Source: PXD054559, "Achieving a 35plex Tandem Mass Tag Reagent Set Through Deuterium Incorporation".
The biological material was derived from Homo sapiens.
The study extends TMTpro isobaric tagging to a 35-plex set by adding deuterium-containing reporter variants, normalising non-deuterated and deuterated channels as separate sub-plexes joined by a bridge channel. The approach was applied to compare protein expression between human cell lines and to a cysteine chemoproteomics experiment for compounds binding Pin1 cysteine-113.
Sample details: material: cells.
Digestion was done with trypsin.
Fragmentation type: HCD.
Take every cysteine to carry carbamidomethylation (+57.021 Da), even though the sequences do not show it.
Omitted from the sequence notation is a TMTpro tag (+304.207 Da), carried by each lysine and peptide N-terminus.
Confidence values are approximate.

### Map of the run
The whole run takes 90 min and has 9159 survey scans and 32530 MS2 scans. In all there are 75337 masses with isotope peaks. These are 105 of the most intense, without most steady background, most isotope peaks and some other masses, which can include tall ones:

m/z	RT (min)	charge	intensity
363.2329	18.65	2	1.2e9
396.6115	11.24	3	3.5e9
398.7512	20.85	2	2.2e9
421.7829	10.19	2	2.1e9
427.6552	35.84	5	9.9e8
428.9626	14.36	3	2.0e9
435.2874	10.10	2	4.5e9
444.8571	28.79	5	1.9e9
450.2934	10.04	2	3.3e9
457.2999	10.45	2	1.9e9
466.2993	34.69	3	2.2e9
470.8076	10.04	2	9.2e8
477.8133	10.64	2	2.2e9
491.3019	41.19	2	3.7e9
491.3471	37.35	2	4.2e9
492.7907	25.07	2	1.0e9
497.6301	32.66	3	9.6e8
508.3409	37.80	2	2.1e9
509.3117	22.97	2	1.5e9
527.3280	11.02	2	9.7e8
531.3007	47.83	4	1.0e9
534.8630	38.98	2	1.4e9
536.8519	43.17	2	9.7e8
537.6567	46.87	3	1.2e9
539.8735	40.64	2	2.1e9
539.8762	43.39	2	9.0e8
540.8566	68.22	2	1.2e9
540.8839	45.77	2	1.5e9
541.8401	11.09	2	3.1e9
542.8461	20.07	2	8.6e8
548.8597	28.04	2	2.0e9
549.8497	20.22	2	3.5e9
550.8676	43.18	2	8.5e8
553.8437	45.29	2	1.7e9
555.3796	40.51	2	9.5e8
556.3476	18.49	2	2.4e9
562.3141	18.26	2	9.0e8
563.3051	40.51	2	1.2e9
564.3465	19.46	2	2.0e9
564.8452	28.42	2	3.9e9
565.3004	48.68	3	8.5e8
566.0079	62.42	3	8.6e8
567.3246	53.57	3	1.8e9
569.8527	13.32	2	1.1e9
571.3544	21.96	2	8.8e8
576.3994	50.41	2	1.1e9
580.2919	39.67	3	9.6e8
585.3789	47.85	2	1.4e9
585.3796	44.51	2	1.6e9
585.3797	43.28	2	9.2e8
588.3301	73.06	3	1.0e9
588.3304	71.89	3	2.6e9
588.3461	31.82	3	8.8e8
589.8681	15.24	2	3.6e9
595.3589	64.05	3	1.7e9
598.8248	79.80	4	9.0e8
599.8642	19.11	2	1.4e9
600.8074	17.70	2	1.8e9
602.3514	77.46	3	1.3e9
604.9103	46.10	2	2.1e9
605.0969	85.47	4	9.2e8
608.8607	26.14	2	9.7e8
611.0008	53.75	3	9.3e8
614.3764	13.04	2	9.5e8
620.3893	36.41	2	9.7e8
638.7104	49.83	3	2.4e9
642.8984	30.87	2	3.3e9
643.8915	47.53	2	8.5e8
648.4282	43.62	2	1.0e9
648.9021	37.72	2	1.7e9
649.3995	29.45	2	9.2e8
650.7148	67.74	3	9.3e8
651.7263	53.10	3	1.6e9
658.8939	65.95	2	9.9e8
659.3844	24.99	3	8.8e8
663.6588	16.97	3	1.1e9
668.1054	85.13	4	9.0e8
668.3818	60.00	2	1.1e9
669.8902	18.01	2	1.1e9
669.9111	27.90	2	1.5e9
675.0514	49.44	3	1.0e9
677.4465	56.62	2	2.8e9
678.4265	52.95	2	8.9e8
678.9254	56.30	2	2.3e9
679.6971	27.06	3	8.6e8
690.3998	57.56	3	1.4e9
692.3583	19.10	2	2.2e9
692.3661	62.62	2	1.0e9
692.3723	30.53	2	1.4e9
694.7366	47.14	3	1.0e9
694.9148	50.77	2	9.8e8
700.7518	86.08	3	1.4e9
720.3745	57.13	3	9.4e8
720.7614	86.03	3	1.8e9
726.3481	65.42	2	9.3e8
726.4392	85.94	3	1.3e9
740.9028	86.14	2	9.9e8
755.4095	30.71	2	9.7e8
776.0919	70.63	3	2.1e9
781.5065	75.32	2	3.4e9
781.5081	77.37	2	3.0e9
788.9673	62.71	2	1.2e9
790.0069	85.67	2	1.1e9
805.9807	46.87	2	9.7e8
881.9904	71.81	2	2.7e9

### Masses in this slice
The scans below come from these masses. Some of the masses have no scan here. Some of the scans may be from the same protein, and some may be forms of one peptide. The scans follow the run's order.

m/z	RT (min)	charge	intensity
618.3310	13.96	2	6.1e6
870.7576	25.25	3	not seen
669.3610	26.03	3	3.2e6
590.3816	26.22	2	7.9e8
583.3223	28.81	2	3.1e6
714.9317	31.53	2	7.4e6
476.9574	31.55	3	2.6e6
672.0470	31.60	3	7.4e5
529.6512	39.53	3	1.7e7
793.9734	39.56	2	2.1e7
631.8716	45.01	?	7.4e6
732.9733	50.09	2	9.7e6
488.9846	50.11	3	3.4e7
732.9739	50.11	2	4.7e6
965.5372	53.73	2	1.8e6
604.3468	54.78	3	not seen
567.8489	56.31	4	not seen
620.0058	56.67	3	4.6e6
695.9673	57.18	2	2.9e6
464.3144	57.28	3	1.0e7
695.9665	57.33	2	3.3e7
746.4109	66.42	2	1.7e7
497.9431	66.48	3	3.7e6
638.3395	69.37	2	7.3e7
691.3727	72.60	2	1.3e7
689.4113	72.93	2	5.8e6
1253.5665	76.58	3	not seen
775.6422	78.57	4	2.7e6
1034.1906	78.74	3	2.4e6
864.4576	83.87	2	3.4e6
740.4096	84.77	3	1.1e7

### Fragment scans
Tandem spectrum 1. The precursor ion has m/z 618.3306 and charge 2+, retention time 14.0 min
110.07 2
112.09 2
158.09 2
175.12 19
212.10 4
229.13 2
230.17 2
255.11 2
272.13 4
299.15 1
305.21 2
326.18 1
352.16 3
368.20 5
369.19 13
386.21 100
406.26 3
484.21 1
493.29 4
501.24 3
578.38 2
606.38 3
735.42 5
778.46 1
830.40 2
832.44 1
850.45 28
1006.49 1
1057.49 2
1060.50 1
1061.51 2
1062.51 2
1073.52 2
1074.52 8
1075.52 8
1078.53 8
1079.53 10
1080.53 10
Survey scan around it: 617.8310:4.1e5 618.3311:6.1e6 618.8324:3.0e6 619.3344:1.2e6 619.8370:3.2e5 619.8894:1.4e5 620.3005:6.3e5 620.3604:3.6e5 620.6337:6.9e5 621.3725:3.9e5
Candidates, best first:
1. TSLEDPNR | firm, 99%
Source protein: Phosphorylase b kinase regulatory subunit beta (PHKB, Q93100)
Assigned peaks: 112.09 -> imm R-17, 158.09 -> y1-17, 175.12 -> y1, 212.10 -> PN internal, 272.13 -> y2-17, 305.21 -> whole tag, 368.20 -> y3-18, 369.19 -> y3-17, 386.21 -> y3, 406.26 -> b1, 484.21 -> y4-17, 493.29 -> b2, 501.24 -> y4, 578.38 -> a3, 606.38 -> b3, 735.42 -> b4, 830.40 -> y7, 832.44 -> b5-18, 850.45 -> b5

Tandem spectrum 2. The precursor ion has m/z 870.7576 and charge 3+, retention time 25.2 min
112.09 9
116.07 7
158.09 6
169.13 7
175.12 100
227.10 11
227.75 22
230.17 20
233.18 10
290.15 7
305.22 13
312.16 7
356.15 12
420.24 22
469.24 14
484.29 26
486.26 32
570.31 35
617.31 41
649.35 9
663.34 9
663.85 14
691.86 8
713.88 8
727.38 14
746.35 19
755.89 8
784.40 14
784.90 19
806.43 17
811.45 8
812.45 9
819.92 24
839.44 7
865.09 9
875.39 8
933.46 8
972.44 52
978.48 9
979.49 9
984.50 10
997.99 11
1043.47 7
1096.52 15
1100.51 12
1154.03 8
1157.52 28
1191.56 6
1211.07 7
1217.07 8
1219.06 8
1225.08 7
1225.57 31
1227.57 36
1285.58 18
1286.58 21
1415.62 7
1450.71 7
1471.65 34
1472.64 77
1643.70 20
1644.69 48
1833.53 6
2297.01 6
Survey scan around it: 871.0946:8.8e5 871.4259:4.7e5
Candidates, best first:
1. DKDGDGEGAGGAPEEMPVDR | firm, 99%
Source protein: Retinoic acid receptor RXR-beta (RXRB, P28702)
Assigned peaks: 112.09 -> imm R-17, 158.09 -> y1-17, 175.12 -> y1, 227.10 -> PE internal, 290.15 -> y2, 305.22 -> whole tag, 312.16 -> PVD internal, 356.15 -> PEE internal, 420.24 -> b1, 469.24 -> y4-17, 484.29 -> b3(2+), 486.26 -> y4, 570.31 -> b5(2+), 617.31 -> y5, 663.34 -> b7(2+), 663.85 -> b7(2+)+i, 691.86 -> b8(2+), 727.38 -> b9(2+), 746.35 -> y6, 755.89 -> b10(2+), 784.40 -> b11(2+), 784.90 -> b11(2+)+i, 819.92 -> b12(2+), 865.09 -> precursor-17(3+), 875.39 -> y7, 972.44 -> y8, 1043.47 -> y9, 1100.51 -> y10, 1157.52 -> y11, 1285.58 -> y13, 1286.58 -> y13+i, 1471.65 -> y15, 1643.70 -> y17

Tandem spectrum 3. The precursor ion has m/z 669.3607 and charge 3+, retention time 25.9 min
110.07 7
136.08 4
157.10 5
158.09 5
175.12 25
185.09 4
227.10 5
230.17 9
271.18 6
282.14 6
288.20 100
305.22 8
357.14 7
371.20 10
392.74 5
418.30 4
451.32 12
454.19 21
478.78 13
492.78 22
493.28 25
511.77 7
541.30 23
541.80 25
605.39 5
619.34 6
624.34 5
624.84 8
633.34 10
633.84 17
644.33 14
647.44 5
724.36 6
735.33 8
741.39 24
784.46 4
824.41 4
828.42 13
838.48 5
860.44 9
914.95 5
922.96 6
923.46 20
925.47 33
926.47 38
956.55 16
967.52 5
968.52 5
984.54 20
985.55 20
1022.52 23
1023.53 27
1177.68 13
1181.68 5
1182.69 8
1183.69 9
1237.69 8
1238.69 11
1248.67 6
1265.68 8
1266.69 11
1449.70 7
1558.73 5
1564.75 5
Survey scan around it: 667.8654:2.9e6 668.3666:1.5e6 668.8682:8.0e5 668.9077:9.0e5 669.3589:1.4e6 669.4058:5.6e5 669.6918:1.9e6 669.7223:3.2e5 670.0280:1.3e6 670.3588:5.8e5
Candidates, best first:
1. PRPEAEPPSPPSGDLR | firm, 99%
Source protein: TBC1 domain family member 22A (TBC1D22A, Q8WUA7)
Assigned peaks: 157.10 -> PS-28 internal, 158.09 -> y1-17, 175.12 -> y1, 185.09 -> PS internal, 227.10 -> PE internal, 271.18 -> y2-17, 282.14 -> PPS internal, 288.20 -> y2, 305.22 -> whole tag, 357.14 -> PSGD internal, 371.20 -> y7(2+), 392.74 -> b4(2+), 454.19 -> PPSGD internal, 492.78 -> b6(2+), 493.28 -> b6(2+)+i, 511.77 -> y10(2+), 541.30 -> b7(2+), 541.80 -> b7(2+)+i, 624.34 -> b9-18(2+), 633.34 -> b9(2+), 644.33 -> y6, 724.36 -> y7-17, 741.39 -> y7, 784.46 -> b4, 828.42 -> y8, 838.48 -> b5-17, 925.47 -> y9, 926.47 -> y9+i, 956.55 -> a6, 967.52 -> b6-17, 968.52 -> b6-17+i, 984.54 -> b6, 985.55 -> b6+i, 1022.52 -> y10, 1023.53 -> y10+i, 1237.69 -> a9, 1238.69 -> a9+i, 1265.68 -> b9, 1266.69 -> b9+i

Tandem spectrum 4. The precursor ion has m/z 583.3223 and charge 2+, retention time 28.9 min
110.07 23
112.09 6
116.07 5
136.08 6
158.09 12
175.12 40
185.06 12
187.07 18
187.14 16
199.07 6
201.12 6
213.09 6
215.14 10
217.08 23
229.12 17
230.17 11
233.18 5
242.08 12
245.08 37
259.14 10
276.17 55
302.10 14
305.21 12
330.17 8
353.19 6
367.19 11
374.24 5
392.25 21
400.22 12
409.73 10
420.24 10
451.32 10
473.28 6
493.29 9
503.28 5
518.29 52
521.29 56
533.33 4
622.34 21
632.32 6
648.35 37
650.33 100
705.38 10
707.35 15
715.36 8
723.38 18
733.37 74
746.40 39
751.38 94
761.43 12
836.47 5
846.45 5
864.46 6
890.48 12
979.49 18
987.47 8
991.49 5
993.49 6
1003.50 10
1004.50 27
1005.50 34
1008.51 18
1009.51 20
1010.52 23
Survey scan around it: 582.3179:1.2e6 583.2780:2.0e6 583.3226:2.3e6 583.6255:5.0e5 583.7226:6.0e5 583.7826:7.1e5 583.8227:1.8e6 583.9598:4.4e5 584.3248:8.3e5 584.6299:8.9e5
Candidates, best first:
1. DLDLETR | firm, 98%
Source protein: Tonsoku-like protein (TONSL, Q96HA7)
Assigned peaks: 112.09 -> imm R-17, 158.09 -> y1-17, 175.12 -> y1, 259.14 -> y2-17, 276.17 -> y2, 305.21 -> whole tag, 392.25 -> a1, 420.24 -> b1, 518.29 -> y4, 533.33 -> b2, 648.35 -> b3, 746.40 -> y6, 761.43 -> b4, 890.48 -> b5

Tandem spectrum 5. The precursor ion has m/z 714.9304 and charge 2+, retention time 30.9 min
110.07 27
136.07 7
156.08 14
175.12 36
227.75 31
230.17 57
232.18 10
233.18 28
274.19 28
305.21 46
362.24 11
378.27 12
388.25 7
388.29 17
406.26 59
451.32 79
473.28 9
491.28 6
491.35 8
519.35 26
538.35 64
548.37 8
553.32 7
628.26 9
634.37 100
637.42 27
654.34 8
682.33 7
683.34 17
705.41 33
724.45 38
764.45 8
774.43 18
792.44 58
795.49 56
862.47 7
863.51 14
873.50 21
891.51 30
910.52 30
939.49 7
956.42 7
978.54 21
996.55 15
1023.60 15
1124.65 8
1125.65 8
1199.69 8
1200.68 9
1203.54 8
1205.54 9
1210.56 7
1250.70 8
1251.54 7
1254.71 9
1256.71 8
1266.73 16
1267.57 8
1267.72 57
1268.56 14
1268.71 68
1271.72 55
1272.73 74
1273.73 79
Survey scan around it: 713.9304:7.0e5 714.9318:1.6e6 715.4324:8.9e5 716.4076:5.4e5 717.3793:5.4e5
Candidates, best first:
1. TIDASVSK | firm, 99%
Source protein: Activating transcription factor 7-interacting protein 1 (ATF7IP, Q6VMQ6)
Assigned peaks: 305.21 -> whole tag, 378.27 -> a1, 406.26 -> b1, 451.32 -> y1, 491.35 -> a2, 519.35 -> b2, 538.35 -> y2, 634.37 -> b3, 637.42 -> y3, 705.41 -> b4, 724.45 -> y4, 764.45 -> a5, 774.43 -> b5-18, 792.44 -> b5, 795.49 -> y5, 863.51 -> a6, 873.50 -> b6-18, 891.51 -> b6, 910.52 -> y6, 978.54 -> b7, 1023.60 -> y7

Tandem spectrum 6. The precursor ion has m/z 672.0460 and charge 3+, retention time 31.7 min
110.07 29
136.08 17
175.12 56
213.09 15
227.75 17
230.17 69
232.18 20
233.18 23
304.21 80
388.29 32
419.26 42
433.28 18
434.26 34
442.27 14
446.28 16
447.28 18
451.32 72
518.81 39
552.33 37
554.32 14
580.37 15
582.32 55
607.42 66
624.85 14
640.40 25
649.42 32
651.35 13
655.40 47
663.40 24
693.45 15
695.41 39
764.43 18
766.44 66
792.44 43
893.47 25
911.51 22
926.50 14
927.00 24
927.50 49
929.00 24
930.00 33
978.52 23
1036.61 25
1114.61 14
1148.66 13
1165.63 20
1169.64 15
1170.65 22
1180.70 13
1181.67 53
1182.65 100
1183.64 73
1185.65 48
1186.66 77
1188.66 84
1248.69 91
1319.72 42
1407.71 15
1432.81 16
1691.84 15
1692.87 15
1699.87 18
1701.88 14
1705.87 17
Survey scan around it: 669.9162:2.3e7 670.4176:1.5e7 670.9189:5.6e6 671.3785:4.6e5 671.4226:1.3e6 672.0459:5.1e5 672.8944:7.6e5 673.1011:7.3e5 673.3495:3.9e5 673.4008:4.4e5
Candidates, best first:
1. NYLAPDATAADKR | firm, 99%
Source protein: AF4/FMR2 family member 4 (AFF4, Q9UHB7)
Assigned peaks: 136.08 -> imm Y, 175.12 -> y1, 304.21 -> y2(2+), 419.26 -> b1, 518.81 -> y7(2+), 554.32 -> a2, 582.32 -> b2, 607.42 -> y2, 624.85 -> y9(2+), 695.41 -> b3, 766.44 -> b4, 911.51 -> b12-18(2+), 978.52 -> b6, 1036.61 -> y7, 1248.69 -> y9, 1319.72 -> y10, 1407.71 -> b11, 1432.81 -> y11

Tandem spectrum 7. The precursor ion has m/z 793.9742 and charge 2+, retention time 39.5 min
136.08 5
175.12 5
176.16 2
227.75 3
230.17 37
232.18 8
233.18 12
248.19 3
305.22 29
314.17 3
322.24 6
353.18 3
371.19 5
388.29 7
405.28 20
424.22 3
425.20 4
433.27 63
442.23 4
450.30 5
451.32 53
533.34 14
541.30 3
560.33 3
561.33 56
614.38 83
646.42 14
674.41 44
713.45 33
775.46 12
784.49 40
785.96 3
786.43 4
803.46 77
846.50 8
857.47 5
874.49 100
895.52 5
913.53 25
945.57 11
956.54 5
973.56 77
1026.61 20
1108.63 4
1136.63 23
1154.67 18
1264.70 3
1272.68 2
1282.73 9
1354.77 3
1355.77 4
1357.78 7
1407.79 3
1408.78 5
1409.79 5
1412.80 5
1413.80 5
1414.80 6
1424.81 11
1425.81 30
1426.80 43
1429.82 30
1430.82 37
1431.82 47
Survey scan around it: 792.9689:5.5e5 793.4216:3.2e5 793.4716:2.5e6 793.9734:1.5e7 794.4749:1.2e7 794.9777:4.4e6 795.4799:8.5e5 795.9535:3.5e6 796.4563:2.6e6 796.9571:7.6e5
Candidates, best first:
1. QQLEAVYK | firm, 99%
Source protein: Activating transcription factor 7-interacting protein 1 (ATF7IP, Q6VMQ6)
Assigned peaks: 136.08 -> imm Y, 305.22 -> whole tag, 314.17 -> LEA internal, 353.18 -> QLE-18 internal, 371.19 -> QLE internal, 405.28 -> a1, 433.27 -> b1, 442.23 -> QLEA internal, 451.32 -> y1, 533.34 -> a2, 561.33 -> b2, 614.38 -> y2, 646.42 -> a3, 674.41 -> b3, 713.45 -> y3, 775.46 -> a4, 784.49 -> y4, 786.43 -> b4-17, 803.46 -> b4, 846.50 -> a5, 857.47 -> b5-17, 874.49 -> b5, 895.52 -> y5-18, 913.53 -> y5, 945.57 -> a6, 956.54 -> b6-17, 973.56 -> b6, 1026.61 -> y6, 1108.63 -> a7, 1136.63 -> b7, 1154.67 -> y7

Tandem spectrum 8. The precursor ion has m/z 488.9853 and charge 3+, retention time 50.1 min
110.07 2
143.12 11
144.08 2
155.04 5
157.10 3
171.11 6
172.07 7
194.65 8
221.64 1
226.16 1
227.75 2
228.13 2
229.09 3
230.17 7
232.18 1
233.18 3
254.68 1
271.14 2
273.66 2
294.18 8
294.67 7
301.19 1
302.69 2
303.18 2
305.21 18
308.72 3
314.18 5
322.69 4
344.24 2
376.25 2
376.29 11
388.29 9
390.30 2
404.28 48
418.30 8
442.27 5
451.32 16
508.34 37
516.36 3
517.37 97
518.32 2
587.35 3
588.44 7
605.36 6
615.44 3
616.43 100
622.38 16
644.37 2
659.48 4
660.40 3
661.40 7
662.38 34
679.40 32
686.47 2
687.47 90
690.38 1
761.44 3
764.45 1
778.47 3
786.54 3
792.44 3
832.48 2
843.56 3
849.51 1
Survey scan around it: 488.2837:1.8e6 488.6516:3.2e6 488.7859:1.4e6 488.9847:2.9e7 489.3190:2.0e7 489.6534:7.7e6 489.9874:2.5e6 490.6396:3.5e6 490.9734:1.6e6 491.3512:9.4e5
Candidates, best first:
1. VLVAVGNGK | firm, 99%
Source protein: Small ribosomal subunit protein uS5m (MRPS5, P82675)
Assigned peaks: 143.12 -> VA-28 internal, 144.08 -> GN-28 internal, 157.10 -> VG internal, 171.11 -> VA internal, 172.07 -> GN internal, 226.16 -> y1(2+), 228.13 -> AVG internal, 229.09 -> GNG internal, 254.68 -> y2(2+), 271.14 -> VGN internal, 303.18 -> y3-17(2+), 305.21 -> whole tag, 376.29 -> a1, 404.28 -> b1, 451.32 -> y1, 508.34 -> y2, 517.37 -> b2, 588.44 -> a3, 605.36 -> y3-17, 616.43 -> b3, 622.38 -> y3, 659.48 -> a4, 662.38 -> y4-17, 679.40 -> y4, 687.47 -> b4, 761.44 -> y5-17, 778.47 -> y5, 786.54 -> b5, 832.48 -> y6-17, 843.56 -> b6, 849.51 -> y6

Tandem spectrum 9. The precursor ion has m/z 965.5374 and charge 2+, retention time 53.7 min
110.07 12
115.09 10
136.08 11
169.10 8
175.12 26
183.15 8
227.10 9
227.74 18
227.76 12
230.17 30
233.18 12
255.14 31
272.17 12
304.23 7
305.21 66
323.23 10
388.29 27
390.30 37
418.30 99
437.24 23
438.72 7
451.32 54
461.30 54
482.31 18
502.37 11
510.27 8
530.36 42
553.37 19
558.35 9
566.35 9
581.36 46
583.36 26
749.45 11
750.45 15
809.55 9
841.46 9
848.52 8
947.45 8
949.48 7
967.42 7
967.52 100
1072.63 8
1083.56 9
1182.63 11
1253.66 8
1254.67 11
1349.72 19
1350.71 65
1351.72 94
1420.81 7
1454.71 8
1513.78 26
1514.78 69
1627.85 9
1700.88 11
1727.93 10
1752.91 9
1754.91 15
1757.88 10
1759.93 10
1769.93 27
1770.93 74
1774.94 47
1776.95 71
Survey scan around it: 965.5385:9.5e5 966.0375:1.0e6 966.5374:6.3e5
Candidates, best first:
1. LYPAVNQQETPLPR | firm, 99%
Source protein: Ran-binding protein 10 (RANBP10, Q6VN20)
Assigned peaks: 136.08 -> imm Y, 175.12 -> y1, 255.14 -> y2-17, 272.17 -> y2, 305.21 -> whole tag, 390.30 -> a1, 418.30 -> b1, 482.31 -> y4, 510.27 -> PAVNQ internal, 553.37 -> a2, 581.36 -> b2, 583.36 -> y5, 749.45 -> b4, 848.52 -> b5, 1349.72 -> y12

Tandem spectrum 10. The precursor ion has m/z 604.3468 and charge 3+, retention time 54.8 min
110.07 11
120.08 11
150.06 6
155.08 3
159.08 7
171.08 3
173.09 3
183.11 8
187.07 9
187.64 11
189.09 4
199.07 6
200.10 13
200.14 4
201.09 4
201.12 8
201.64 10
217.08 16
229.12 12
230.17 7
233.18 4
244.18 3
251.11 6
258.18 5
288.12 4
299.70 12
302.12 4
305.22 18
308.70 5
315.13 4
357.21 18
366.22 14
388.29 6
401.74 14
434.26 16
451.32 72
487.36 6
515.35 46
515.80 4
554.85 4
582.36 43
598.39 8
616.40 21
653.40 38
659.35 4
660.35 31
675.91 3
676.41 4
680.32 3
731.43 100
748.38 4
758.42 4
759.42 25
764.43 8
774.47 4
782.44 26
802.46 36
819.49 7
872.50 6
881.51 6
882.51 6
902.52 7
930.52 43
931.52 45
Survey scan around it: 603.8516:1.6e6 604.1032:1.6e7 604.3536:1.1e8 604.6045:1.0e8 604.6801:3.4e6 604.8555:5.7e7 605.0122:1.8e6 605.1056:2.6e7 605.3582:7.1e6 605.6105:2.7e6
Candidates, best first:
1. PLTDAQVEAMK | firm, 99%
Source protein: Symplekin (SYMPK, Q92797)
Assigned peaks: 159.08 -> DA-28 internal, 173.09 -> EA-28 internal, 187.07 -> DA internal, 189.09 -> TD-28 internal, 199.07 -> TD-18 internal, 200.10 -> AQ internal, 201.09 -> EA internal, 201.12 -> VE-28 internal, 217.08 -> TD internal, 229.12 -> VE internal, 288.12 -> TDA internal, 305.22 -> whole tag, 315.13 -> DAQ internal, 451.32 -> y1, 487.36 -> a2, 515.35 -> b2, 582.36 -> y2, 598.39 -> b3-18, 616.40 -> b3, 653.40 -> y3, 731.43 -> b4, 764.43 -> y4-18, 774.47 -> a5, 782.44 -> y4, 802.46 -> b5, 881.51 -> y5, 882.51 -> y5+i, 902.52 -> a6, 930.52 -> b6, 931.52 -> b6+i

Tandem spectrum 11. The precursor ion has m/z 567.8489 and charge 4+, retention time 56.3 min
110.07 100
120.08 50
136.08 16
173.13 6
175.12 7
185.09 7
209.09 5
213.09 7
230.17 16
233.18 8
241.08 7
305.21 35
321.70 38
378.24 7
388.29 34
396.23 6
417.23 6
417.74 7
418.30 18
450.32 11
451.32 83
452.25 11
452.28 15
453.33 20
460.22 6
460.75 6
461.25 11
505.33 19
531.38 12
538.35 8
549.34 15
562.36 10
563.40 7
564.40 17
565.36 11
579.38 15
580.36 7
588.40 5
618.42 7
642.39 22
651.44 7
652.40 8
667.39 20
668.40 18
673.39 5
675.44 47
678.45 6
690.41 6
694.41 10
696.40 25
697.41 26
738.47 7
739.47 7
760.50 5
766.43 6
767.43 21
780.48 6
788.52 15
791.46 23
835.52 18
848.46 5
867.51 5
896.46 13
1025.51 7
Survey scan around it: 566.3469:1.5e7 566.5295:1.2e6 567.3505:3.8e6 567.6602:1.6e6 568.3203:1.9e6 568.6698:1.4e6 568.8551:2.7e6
Candidates, best first:
1. LLSGLQEKPDQK | firm, 99%
Source protein: Symplekin (SYMPK, Q92797)
Assigned peaks: 305.21 -> whole tag, 396.23 -> y4(2+), 418.30 -> b1, 451.32 -> y1, 531.38 -> b2, 579.38 -> y2, 618.42 -> b3, 675.44 -> b4, 690.41 -> QEK internal, 694.41 -> y3, 739.47 -> b8(2+), 788.52 -> b5, 791.46 -> y4

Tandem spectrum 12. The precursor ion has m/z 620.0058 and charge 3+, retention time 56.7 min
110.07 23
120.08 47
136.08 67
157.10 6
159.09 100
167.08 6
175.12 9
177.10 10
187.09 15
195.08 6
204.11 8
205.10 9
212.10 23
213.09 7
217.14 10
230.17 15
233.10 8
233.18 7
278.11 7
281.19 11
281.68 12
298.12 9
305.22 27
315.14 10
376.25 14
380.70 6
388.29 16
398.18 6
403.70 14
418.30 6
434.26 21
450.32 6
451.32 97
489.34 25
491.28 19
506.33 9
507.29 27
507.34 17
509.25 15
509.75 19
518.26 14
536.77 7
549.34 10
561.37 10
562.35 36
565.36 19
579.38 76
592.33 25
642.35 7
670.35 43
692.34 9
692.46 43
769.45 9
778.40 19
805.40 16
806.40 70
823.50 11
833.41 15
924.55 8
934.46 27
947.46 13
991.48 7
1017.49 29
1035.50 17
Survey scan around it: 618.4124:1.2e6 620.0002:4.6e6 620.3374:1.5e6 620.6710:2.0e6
Candidates, best first:
1. EGEWQTMIQK | firm, 99%
Source protein: Ran-binding protein 9 (RANBP9, Q96S59)
Assigned peaks: 159.09 -> imm W, 205.10 -> TM-28 internal, 233.10 -> TM internal, 281.68 -> y2-17(2+), 305.22 -> whole tag, 315.14 -> WQ internal, 434.26 -> b1, 451.32 -> y1, 491.28 -> b2, 561.37 -> y2-18, 562.35 -> y2-17, 579.38 -> y2, 592.33 -> a3, 692.46 -> y3, 778.40 -> a4, 806.40 -> b4, 823.50 -> y4, 924.55 -> y5, 934.46 -> b5, 1017.49 -> b6-18, 1035.50 -> b6

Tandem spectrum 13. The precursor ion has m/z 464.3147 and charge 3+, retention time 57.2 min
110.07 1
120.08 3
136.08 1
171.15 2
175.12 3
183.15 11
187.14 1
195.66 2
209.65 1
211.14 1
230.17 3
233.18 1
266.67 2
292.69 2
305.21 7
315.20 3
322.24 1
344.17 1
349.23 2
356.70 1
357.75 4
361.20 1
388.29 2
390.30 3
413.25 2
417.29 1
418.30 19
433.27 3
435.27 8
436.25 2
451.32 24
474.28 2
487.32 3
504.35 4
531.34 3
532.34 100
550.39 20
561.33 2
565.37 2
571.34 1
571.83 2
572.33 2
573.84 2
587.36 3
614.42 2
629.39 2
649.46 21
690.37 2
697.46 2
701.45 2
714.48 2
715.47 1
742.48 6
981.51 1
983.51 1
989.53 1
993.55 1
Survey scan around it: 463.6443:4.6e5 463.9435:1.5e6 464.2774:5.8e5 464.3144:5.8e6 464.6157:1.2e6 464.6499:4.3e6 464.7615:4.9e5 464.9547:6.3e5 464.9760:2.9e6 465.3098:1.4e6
Candidates, best first:
1. LNPIVVK | firm, 99%
Source protein: Symplekin (SYMPK, Q92797)
Assigned peaks: 183.15 -> PI-28 internal, 211.14 -> PI internal, 305.21 -> whole tag, 390.30 -> a1, 418.30 -> b1, 451.32 -> y1, 487.32 -> y6(2+), 504.35 -> a2, 532.34 -> b2, 550.39 -> y2, 629.39 -> b3, 649.46 -> y3, 714.48 -> a4, 742.48 -> b4

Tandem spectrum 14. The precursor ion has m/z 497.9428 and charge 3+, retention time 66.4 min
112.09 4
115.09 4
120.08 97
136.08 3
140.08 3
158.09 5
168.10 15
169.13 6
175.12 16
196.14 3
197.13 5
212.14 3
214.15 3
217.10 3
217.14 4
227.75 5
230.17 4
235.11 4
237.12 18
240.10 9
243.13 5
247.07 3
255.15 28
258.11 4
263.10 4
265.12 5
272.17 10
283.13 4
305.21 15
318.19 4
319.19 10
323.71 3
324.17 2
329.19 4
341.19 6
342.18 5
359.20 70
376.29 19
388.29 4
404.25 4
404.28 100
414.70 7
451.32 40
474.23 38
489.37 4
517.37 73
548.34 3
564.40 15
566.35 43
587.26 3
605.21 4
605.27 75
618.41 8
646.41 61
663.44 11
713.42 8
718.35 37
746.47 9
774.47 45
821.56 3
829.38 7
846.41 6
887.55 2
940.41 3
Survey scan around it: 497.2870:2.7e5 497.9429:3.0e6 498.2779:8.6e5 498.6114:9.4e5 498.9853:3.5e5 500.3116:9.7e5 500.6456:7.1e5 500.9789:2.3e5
Candidates, best first:
1. VLEQIMDSPR | firm, 99%
Source protein: RPA-related protein RADX (RADX, Q6NSI4)
Assigned peaks: 112.09 -> imm R-17, 158.09 -> y1-17, 175.12 -> y1, 240.10 -> EQ-18 internal, 243.13 -> LE internal, 247.07 -> MD internal, 255.15 -> y2-17, 258.11 -> EQ internal, 272.17 -> y2, 305.21 -> whole tag, 341.19 -> y3-18, 342.18 -> y3-17, 359.20 -> y3, 376.29 -> a1, 404.28 -> b1, 414.70 -> y7-18(2+), 474.23 -> y4, 489.37 -> a2, 517.37 -> b2, 587.26 -> y5-18, 605.27 -> y5, 618.41 -> a3, 646.41 -> b3, 718.35 -> y6, 746.47 -> a4, 774.47 -> b4, 829.38 -> y7-17, 846.41 -> y7, 887.55 -> b5

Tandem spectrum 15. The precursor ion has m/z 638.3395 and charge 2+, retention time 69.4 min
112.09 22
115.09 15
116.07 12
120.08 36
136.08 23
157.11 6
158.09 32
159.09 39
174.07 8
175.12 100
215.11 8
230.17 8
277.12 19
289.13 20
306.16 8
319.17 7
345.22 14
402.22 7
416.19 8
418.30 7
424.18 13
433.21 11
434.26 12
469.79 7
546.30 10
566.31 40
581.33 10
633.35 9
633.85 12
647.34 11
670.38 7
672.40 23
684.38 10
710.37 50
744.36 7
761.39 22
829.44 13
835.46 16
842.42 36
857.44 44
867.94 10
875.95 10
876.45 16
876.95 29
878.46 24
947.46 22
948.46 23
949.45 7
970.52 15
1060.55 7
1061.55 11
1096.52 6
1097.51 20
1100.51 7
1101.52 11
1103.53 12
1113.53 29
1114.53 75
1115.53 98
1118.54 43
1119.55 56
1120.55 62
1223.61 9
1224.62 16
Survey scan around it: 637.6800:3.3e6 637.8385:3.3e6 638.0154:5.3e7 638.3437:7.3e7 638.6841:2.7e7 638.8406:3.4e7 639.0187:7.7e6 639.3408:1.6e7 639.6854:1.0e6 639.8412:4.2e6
Candidates, best first:
1. EFEFLMR | firm, 99%
Source protein: Forkhead box protein K1 (FOXK1, P85037)
Assigned peaks: 112.09 -> imm R-17, 120.08 -> imm F, 157.11 -> y1-18, 158.09 -> y1-17, 175.12 -> y1, 289.13 -> y2-17, 306.16 -> y2, 402.22 -> y3-17, 424.18 -> FEF internal, 434.26 -> b1, 566.31 -> y4, 581.33 -> b2, 710.37 -> b3, 829.44 -> a4, 842.42 -> y6, 857.44 -> b4, 970.52 -> b5

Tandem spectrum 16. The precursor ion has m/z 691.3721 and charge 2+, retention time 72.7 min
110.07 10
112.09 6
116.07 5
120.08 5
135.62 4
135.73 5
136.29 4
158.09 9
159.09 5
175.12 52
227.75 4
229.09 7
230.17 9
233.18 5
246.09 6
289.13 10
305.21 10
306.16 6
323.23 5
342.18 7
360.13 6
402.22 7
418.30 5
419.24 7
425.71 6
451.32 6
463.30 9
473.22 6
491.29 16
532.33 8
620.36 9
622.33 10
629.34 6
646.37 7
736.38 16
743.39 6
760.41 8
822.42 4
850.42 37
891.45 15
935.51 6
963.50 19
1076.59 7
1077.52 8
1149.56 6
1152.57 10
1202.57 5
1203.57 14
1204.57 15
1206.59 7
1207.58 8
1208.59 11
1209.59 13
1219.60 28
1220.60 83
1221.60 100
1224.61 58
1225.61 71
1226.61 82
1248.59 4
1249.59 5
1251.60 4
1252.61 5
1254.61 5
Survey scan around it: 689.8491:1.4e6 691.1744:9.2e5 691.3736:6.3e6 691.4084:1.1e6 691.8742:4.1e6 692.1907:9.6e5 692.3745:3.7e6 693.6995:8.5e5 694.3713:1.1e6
Candidates, best first:
1. WMNNLLMR | firm, 99%
Source protein: TBC1 domain family member 22A (TBC1D22A, Q8WUA7) (or a close relative)
Assigned peaks: 112.09 -> imm R-17, 158.09 -> y1-17, 159.09 -> imm W, 175.12 -> y1, 289.13 -> y2-17, 305.21 -> whole tag, 306.16 -> y2, 342.18 -> NNL internal, 360.13 -> MNN internal, 402.22 -> y3-17, 419.24 -> y3, 463.30 -> a1, 473.22 -> MNNL internal, 491.29 -> b1, 532.33 -> y4, 622.33 -> b2, 629.34 -> y5-17, 646.37 -> y5, 736.38 -> b3, 743.39 -> y6-17, 760.41 -> y6, 822.42 -> a4, 850.42 -> b4, 891.45 -> y7, 935.51 -> a5, 963.50 -> b5, 1076.59 -> b6

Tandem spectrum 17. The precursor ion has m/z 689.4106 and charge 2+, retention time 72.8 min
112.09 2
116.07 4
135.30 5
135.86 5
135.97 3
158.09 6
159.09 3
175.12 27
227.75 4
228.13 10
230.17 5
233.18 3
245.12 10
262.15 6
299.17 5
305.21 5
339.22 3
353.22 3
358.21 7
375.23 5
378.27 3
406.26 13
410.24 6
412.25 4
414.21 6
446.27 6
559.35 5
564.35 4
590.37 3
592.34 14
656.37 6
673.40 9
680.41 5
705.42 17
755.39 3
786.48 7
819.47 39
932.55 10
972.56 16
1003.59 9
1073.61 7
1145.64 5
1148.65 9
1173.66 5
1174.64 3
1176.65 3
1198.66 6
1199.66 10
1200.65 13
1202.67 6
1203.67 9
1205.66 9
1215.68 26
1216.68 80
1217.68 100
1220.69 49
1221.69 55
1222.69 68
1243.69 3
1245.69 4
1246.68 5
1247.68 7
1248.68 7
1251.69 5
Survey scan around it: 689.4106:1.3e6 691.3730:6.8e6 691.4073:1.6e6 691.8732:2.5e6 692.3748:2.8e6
Candidates, best first:
1. TWLNIALSR | firm, 99%
Source protein: Tonsoku-like protein (TONSL, Q96HA7)
Assigned peaks: 112.09 -> imm R-17, 158.09 -> y1-17, 159.09 -> imm W, 175.12 -> y1, 245.12 -> y2-17, 262.15 -> y2, 299.17 -> NIA internal, 305.21 -> whole tag, 358.21 -> y3-17, 375.23 -> y3, 378.27 -> a1, 406.26 -> b1, 412.25 -> LNIA internal, 414.21 -> WLN internal, 446.27 -> y4, 559.35 -> y5, 564.35 -> a2, 592.34 -> b2, 656.37 -> y6-17, 673.40 -> y6, 680.41 -> precursor-18(2+), 705.42 -> b3, 786.48 -> y7, 819.47 -> b4, 932.55 -> b5, 972.56 -> y8, 1003.59 -> b6

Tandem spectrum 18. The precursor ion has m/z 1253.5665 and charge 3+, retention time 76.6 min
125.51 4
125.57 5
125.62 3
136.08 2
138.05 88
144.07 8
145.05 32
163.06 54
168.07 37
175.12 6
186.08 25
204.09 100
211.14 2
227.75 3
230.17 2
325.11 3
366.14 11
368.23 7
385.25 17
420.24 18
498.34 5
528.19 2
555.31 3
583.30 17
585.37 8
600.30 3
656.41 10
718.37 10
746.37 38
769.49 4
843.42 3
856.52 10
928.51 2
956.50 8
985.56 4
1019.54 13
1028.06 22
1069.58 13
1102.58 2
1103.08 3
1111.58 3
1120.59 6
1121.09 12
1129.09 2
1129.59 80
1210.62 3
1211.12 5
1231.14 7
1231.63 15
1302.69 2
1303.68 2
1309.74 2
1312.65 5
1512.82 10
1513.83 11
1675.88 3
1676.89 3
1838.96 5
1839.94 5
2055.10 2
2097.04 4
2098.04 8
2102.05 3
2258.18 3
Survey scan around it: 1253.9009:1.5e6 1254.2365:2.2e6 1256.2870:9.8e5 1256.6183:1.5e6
Candidates, best first:
1. DYYPIN[Glycan:HexNAc2Hex8]ESLASLPLR selected as M+1 | good, 90%
Source protein: Putative lipid scramblase CLPTM1 (CLPTM1, O96005)
Assigned peaks: 136.08 -> imm Y, 138.05 -> HexNAc fragment oxonium, 144.07 -> HexNAc fragment oxonium, 168.07 -> HexNAc-2H2O oxonium, 175.12 -> y1, 186.08 -> HexNAc-H2O oxonium, 204.09 -> HexNAc oxonium, 211.14 -> PI internal, 366.14 -> HexHexNAc oxonium, 368.23 -> y3-17, 385.25 -> y3, 420.24 -> b1, 498.34 -> y4, 528.19 -> Hex2HexNAc oxonium, 555.31 -> a2, 583.30 -> b2, 585.37 -> y5, 656.41 -> y6, 718.37 -> a3, 746.37 -> b3, 769.49 -> y7, 843.42 -> b4, 856.52 -> y8, 928.51 -> a5, 956.50 -> b5, 985.56 -> y9, 1028.06 -> Y0(2+), 1129.59 -> Y1(2+), 1231.14 -> Y2(2+), 1231.63 -> Y2(2+)+i, 1309.74 -> y12, 2055.10 -> Y0, 2258.18 -> Y1

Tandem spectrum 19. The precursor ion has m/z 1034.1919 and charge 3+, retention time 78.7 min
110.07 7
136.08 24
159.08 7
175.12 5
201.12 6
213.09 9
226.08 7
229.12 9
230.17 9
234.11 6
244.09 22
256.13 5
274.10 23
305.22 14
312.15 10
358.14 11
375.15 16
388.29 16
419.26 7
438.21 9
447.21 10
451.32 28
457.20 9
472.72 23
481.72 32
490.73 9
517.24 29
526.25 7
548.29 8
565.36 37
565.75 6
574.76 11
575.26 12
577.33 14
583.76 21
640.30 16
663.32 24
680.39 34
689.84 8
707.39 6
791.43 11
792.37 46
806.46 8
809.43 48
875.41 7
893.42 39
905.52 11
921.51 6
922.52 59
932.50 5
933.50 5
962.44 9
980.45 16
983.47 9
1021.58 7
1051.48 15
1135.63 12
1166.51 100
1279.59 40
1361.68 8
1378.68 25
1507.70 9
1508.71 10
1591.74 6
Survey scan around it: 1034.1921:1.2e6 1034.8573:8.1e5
Candidates, best first:
1. NEDETSADLVETINENVIEDNK selected as M+1 | firm, 98%
Source protein: Activating transcription factor 7-interacting protein 1 (ATF7IP, Q6VMQ6)
Assigned peaks: 159.08 -> SA internal, 201.12 -> DL-28 internal, 226.08 -> NE-18 internal, 229.12 -> DL internal, 244.09 -> NE internal, 274.10 -> SAD internal, 305.22 -> whole tag, 358.14 -> NEN internal, 375.15 -> TSAD internal, 419.26 -> b1, 451.32 -> y1, 457.20 -> NENV internal, 548.29 -> b2, 565.36 -> y2, 663.32 -> b3, 680.39 -> y3, 791.43 -> y4-18, 792.37 -> b4, 809.43 -> y4, 875.41 -> b5-18, 893.42 -> b5, 922.52 -> y5, 962.44 -> b6-18, 980.45 -> b6, 1021.58 -> y6, 1051.48 -> b7, 1135.63 -> y7, 1166.51 -> b8, 1279.59 -> b9, 1361.68 -> y9-17, 1378.68 -> b10, 1507.70 -> b11, 1508.71 -> b11+i, 1591.74 -> b12-17

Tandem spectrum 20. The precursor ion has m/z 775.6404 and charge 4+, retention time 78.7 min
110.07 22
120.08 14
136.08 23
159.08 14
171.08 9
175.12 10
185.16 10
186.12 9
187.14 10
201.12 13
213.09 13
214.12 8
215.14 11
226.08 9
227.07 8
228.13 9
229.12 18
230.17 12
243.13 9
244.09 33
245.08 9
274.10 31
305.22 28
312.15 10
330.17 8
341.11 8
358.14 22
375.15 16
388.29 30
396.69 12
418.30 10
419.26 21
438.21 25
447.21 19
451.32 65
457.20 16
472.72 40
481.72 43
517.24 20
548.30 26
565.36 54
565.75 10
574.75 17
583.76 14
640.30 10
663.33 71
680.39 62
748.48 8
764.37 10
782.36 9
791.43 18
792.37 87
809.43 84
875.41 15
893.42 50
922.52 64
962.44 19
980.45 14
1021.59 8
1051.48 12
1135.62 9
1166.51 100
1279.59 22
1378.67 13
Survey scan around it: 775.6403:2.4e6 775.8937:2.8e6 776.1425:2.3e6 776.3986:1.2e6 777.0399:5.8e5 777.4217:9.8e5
Candidates, best first:
1. NEDETSADLVETINENVIEDNK | firm, 99%
Source protein: Activating transcription factor 7-interacting protein 1 (ATF7IP, Q6VMQ6)
Assigned peaks: 159.08 -> SA internal, 186.12 -> NV-28 internal, 187.14 -> TI-28 internal, 201.12 -> DL-28 internal, 214.12 -> NV internal, 215.14 -> TI internal, 226.08 -> NE-18 internal, 227.07 -> ED-18 internal, 228.13 -> IN internal, 229.12 -> DL internal, 243.13 -> IE internal, 244.09 -> NE internal, 245.08 -> ED internal, 274.10 -> SAD internal, 305.22 -> whole tag, 312.15 -> VET-18 internal, 330.17 -> VET internal, 358.14 -> NEN internal, 375.15 -> TSAD internal, 419.26 -> b1, 451.32 -> y1, 457.20 -> NENV internal, 548.30 -> b2, 565.36 -> y2, 663.33 -> b3, 680.39 -> y3, 764.37 -> a4, 791.43 -> y4-18, 792.37 -> b4, 809.43 -> y4, 875.41 -> b5-18, 893.42 -> b5, 922.52 -> y5, 962.44 -> b6-18, 980.45 -> b6, 1021.59 -> y6, 1051.48 -> b7, 1135.62 -> y7, 1166.51 -> b8, 1279.59 -> b9, 1378.67 -> b10

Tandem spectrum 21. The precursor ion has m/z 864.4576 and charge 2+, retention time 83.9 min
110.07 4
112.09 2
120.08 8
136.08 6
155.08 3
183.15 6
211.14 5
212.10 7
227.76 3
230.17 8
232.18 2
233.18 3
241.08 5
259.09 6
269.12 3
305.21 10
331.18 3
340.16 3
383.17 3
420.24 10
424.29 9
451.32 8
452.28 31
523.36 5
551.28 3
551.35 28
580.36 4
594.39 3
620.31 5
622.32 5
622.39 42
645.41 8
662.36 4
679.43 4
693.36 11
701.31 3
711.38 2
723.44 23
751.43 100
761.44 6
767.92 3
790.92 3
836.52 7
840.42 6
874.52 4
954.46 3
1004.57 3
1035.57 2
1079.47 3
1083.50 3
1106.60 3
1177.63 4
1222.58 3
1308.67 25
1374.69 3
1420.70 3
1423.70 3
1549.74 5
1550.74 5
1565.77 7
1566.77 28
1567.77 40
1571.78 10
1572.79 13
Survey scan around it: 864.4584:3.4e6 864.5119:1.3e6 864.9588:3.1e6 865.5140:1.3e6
Candidates, best first:
1. DMAAFNERPIIF | firm, 99%
Source protein: NADP-dependent malic enzyme (ME1, P48163)
Assigned peaks: 112.09 -> imm R-17, 120.08 -> imm F, 305.21 -> whole tag, 420.24 -> b1, 551.28 -> b2, 620.31 -> b8(2+), 622.32 -> b3, 645.41 -> y5, 693.36 -> b4, 840.42 -> b5, 954.46 -> b6, 1035.57 -> y8, 1083.50 -> b7, 1106.60 -> y9, 1177.63 -> y10, 1222.58 -> b8-17, 1308.67 -> y11

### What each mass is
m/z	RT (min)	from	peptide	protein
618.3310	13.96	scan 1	TSLEDPNR	PHKB
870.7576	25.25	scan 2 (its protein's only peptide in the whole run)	DKDGDGEGAGGAPEEMPVDR	RXRB (rests on one peptide)
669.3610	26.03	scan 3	PRPEAEPPSPPSGDLR	TBC1D22A
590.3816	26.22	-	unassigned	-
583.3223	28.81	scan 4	DLDLETR	TONSL
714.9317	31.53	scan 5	TIDASVSK	ATF7IP
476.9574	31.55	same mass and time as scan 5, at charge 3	TIDASVSK	ATF7IP
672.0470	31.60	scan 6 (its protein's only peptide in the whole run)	NYLAPDATAADKR	AFF4 (rests on one peptide)
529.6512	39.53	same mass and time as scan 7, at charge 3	QQLEAVYK	ATF7IP
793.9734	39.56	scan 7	QQLEAVYK	ATF7IP
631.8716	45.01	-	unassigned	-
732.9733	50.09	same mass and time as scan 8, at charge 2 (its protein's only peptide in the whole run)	VLVAVGNGK	MRPS5 (rests on one peptide)
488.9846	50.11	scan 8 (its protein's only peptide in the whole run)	VLVAVGNGK	MRPS5 (rests on one peptide)
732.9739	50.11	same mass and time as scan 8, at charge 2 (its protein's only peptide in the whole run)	VLVAVGNGK	MRPS5 (rests on one peptide)
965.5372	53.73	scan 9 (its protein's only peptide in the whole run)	LYPAVNQQETPLPR	RANBP10 (rests on one peptide)
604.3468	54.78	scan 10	PLTDAQVEAMK	SYMPK
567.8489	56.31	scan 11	LLSGLQEKPDQK	SYMPK
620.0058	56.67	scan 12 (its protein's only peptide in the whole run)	EGEWQTMIQK	RANBP9 (rests on one peptide)
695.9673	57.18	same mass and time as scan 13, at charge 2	LNPIVVK	SYMPK
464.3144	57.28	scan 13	LNPIVVK	SYMPK
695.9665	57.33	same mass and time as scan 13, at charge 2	LNPIVVK	SYMPK
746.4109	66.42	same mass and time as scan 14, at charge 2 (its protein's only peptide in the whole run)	VLEQIMDSPR	RADX (rests on one peptide)
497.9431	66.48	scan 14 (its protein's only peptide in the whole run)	VLEQIMDSPR	RADX (rests on one peptide)
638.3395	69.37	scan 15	EFEFLMR	FOXK1
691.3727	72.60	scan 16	WMNNLLMR	TBC1D22A (or a close relative)
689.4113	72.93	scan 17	TWLNIALSR	TONSL
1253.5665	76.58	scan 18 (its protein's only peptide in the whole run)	DYYPIN[Glycan:HexNAc2Hex8]ESLASLPLR selected as M+1	CLPTM1 (rests on one peptide)
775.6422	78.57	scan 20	NEDETSADLVETINENVIEDNK	ATF7IP
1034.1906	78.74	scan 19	NEDETSADLVETINENVIEDNK selected as M+1	ATF7IP
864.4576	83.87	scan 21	DMAAFNERPIIF	ME1
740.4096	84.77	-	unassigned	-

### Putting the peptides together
- Scans 3 and 16: 2 peptides of TBC1 domain family member 22A (TBC1D22A, Q8WUA7). These scans cover residues 124-139 and 421-428 of its 517 residues. 1 of the peptides could also come from a close relative.
- Scans 4 and 17: 2 peptides of Tonsoku-like protein (TONSL, Q96HA7). These scans cover residues 392-400 and 648-654 of its 1378 residues.
- Scans 5, 7, 19 and 20: 3 peptides of Activating transcription factor 7-interacting protein 1 (ATF7IP, Q6VMQ6). These scans cover residues 24-31, 398-419 and 939-946 of its 1270 residues.
- Scans 10, 11 and 13: 3 peptides of Symplekin (SYMPK, Q92797). These scans cover residues 552-562, 649-660 and 913-919 of its 1274 residues.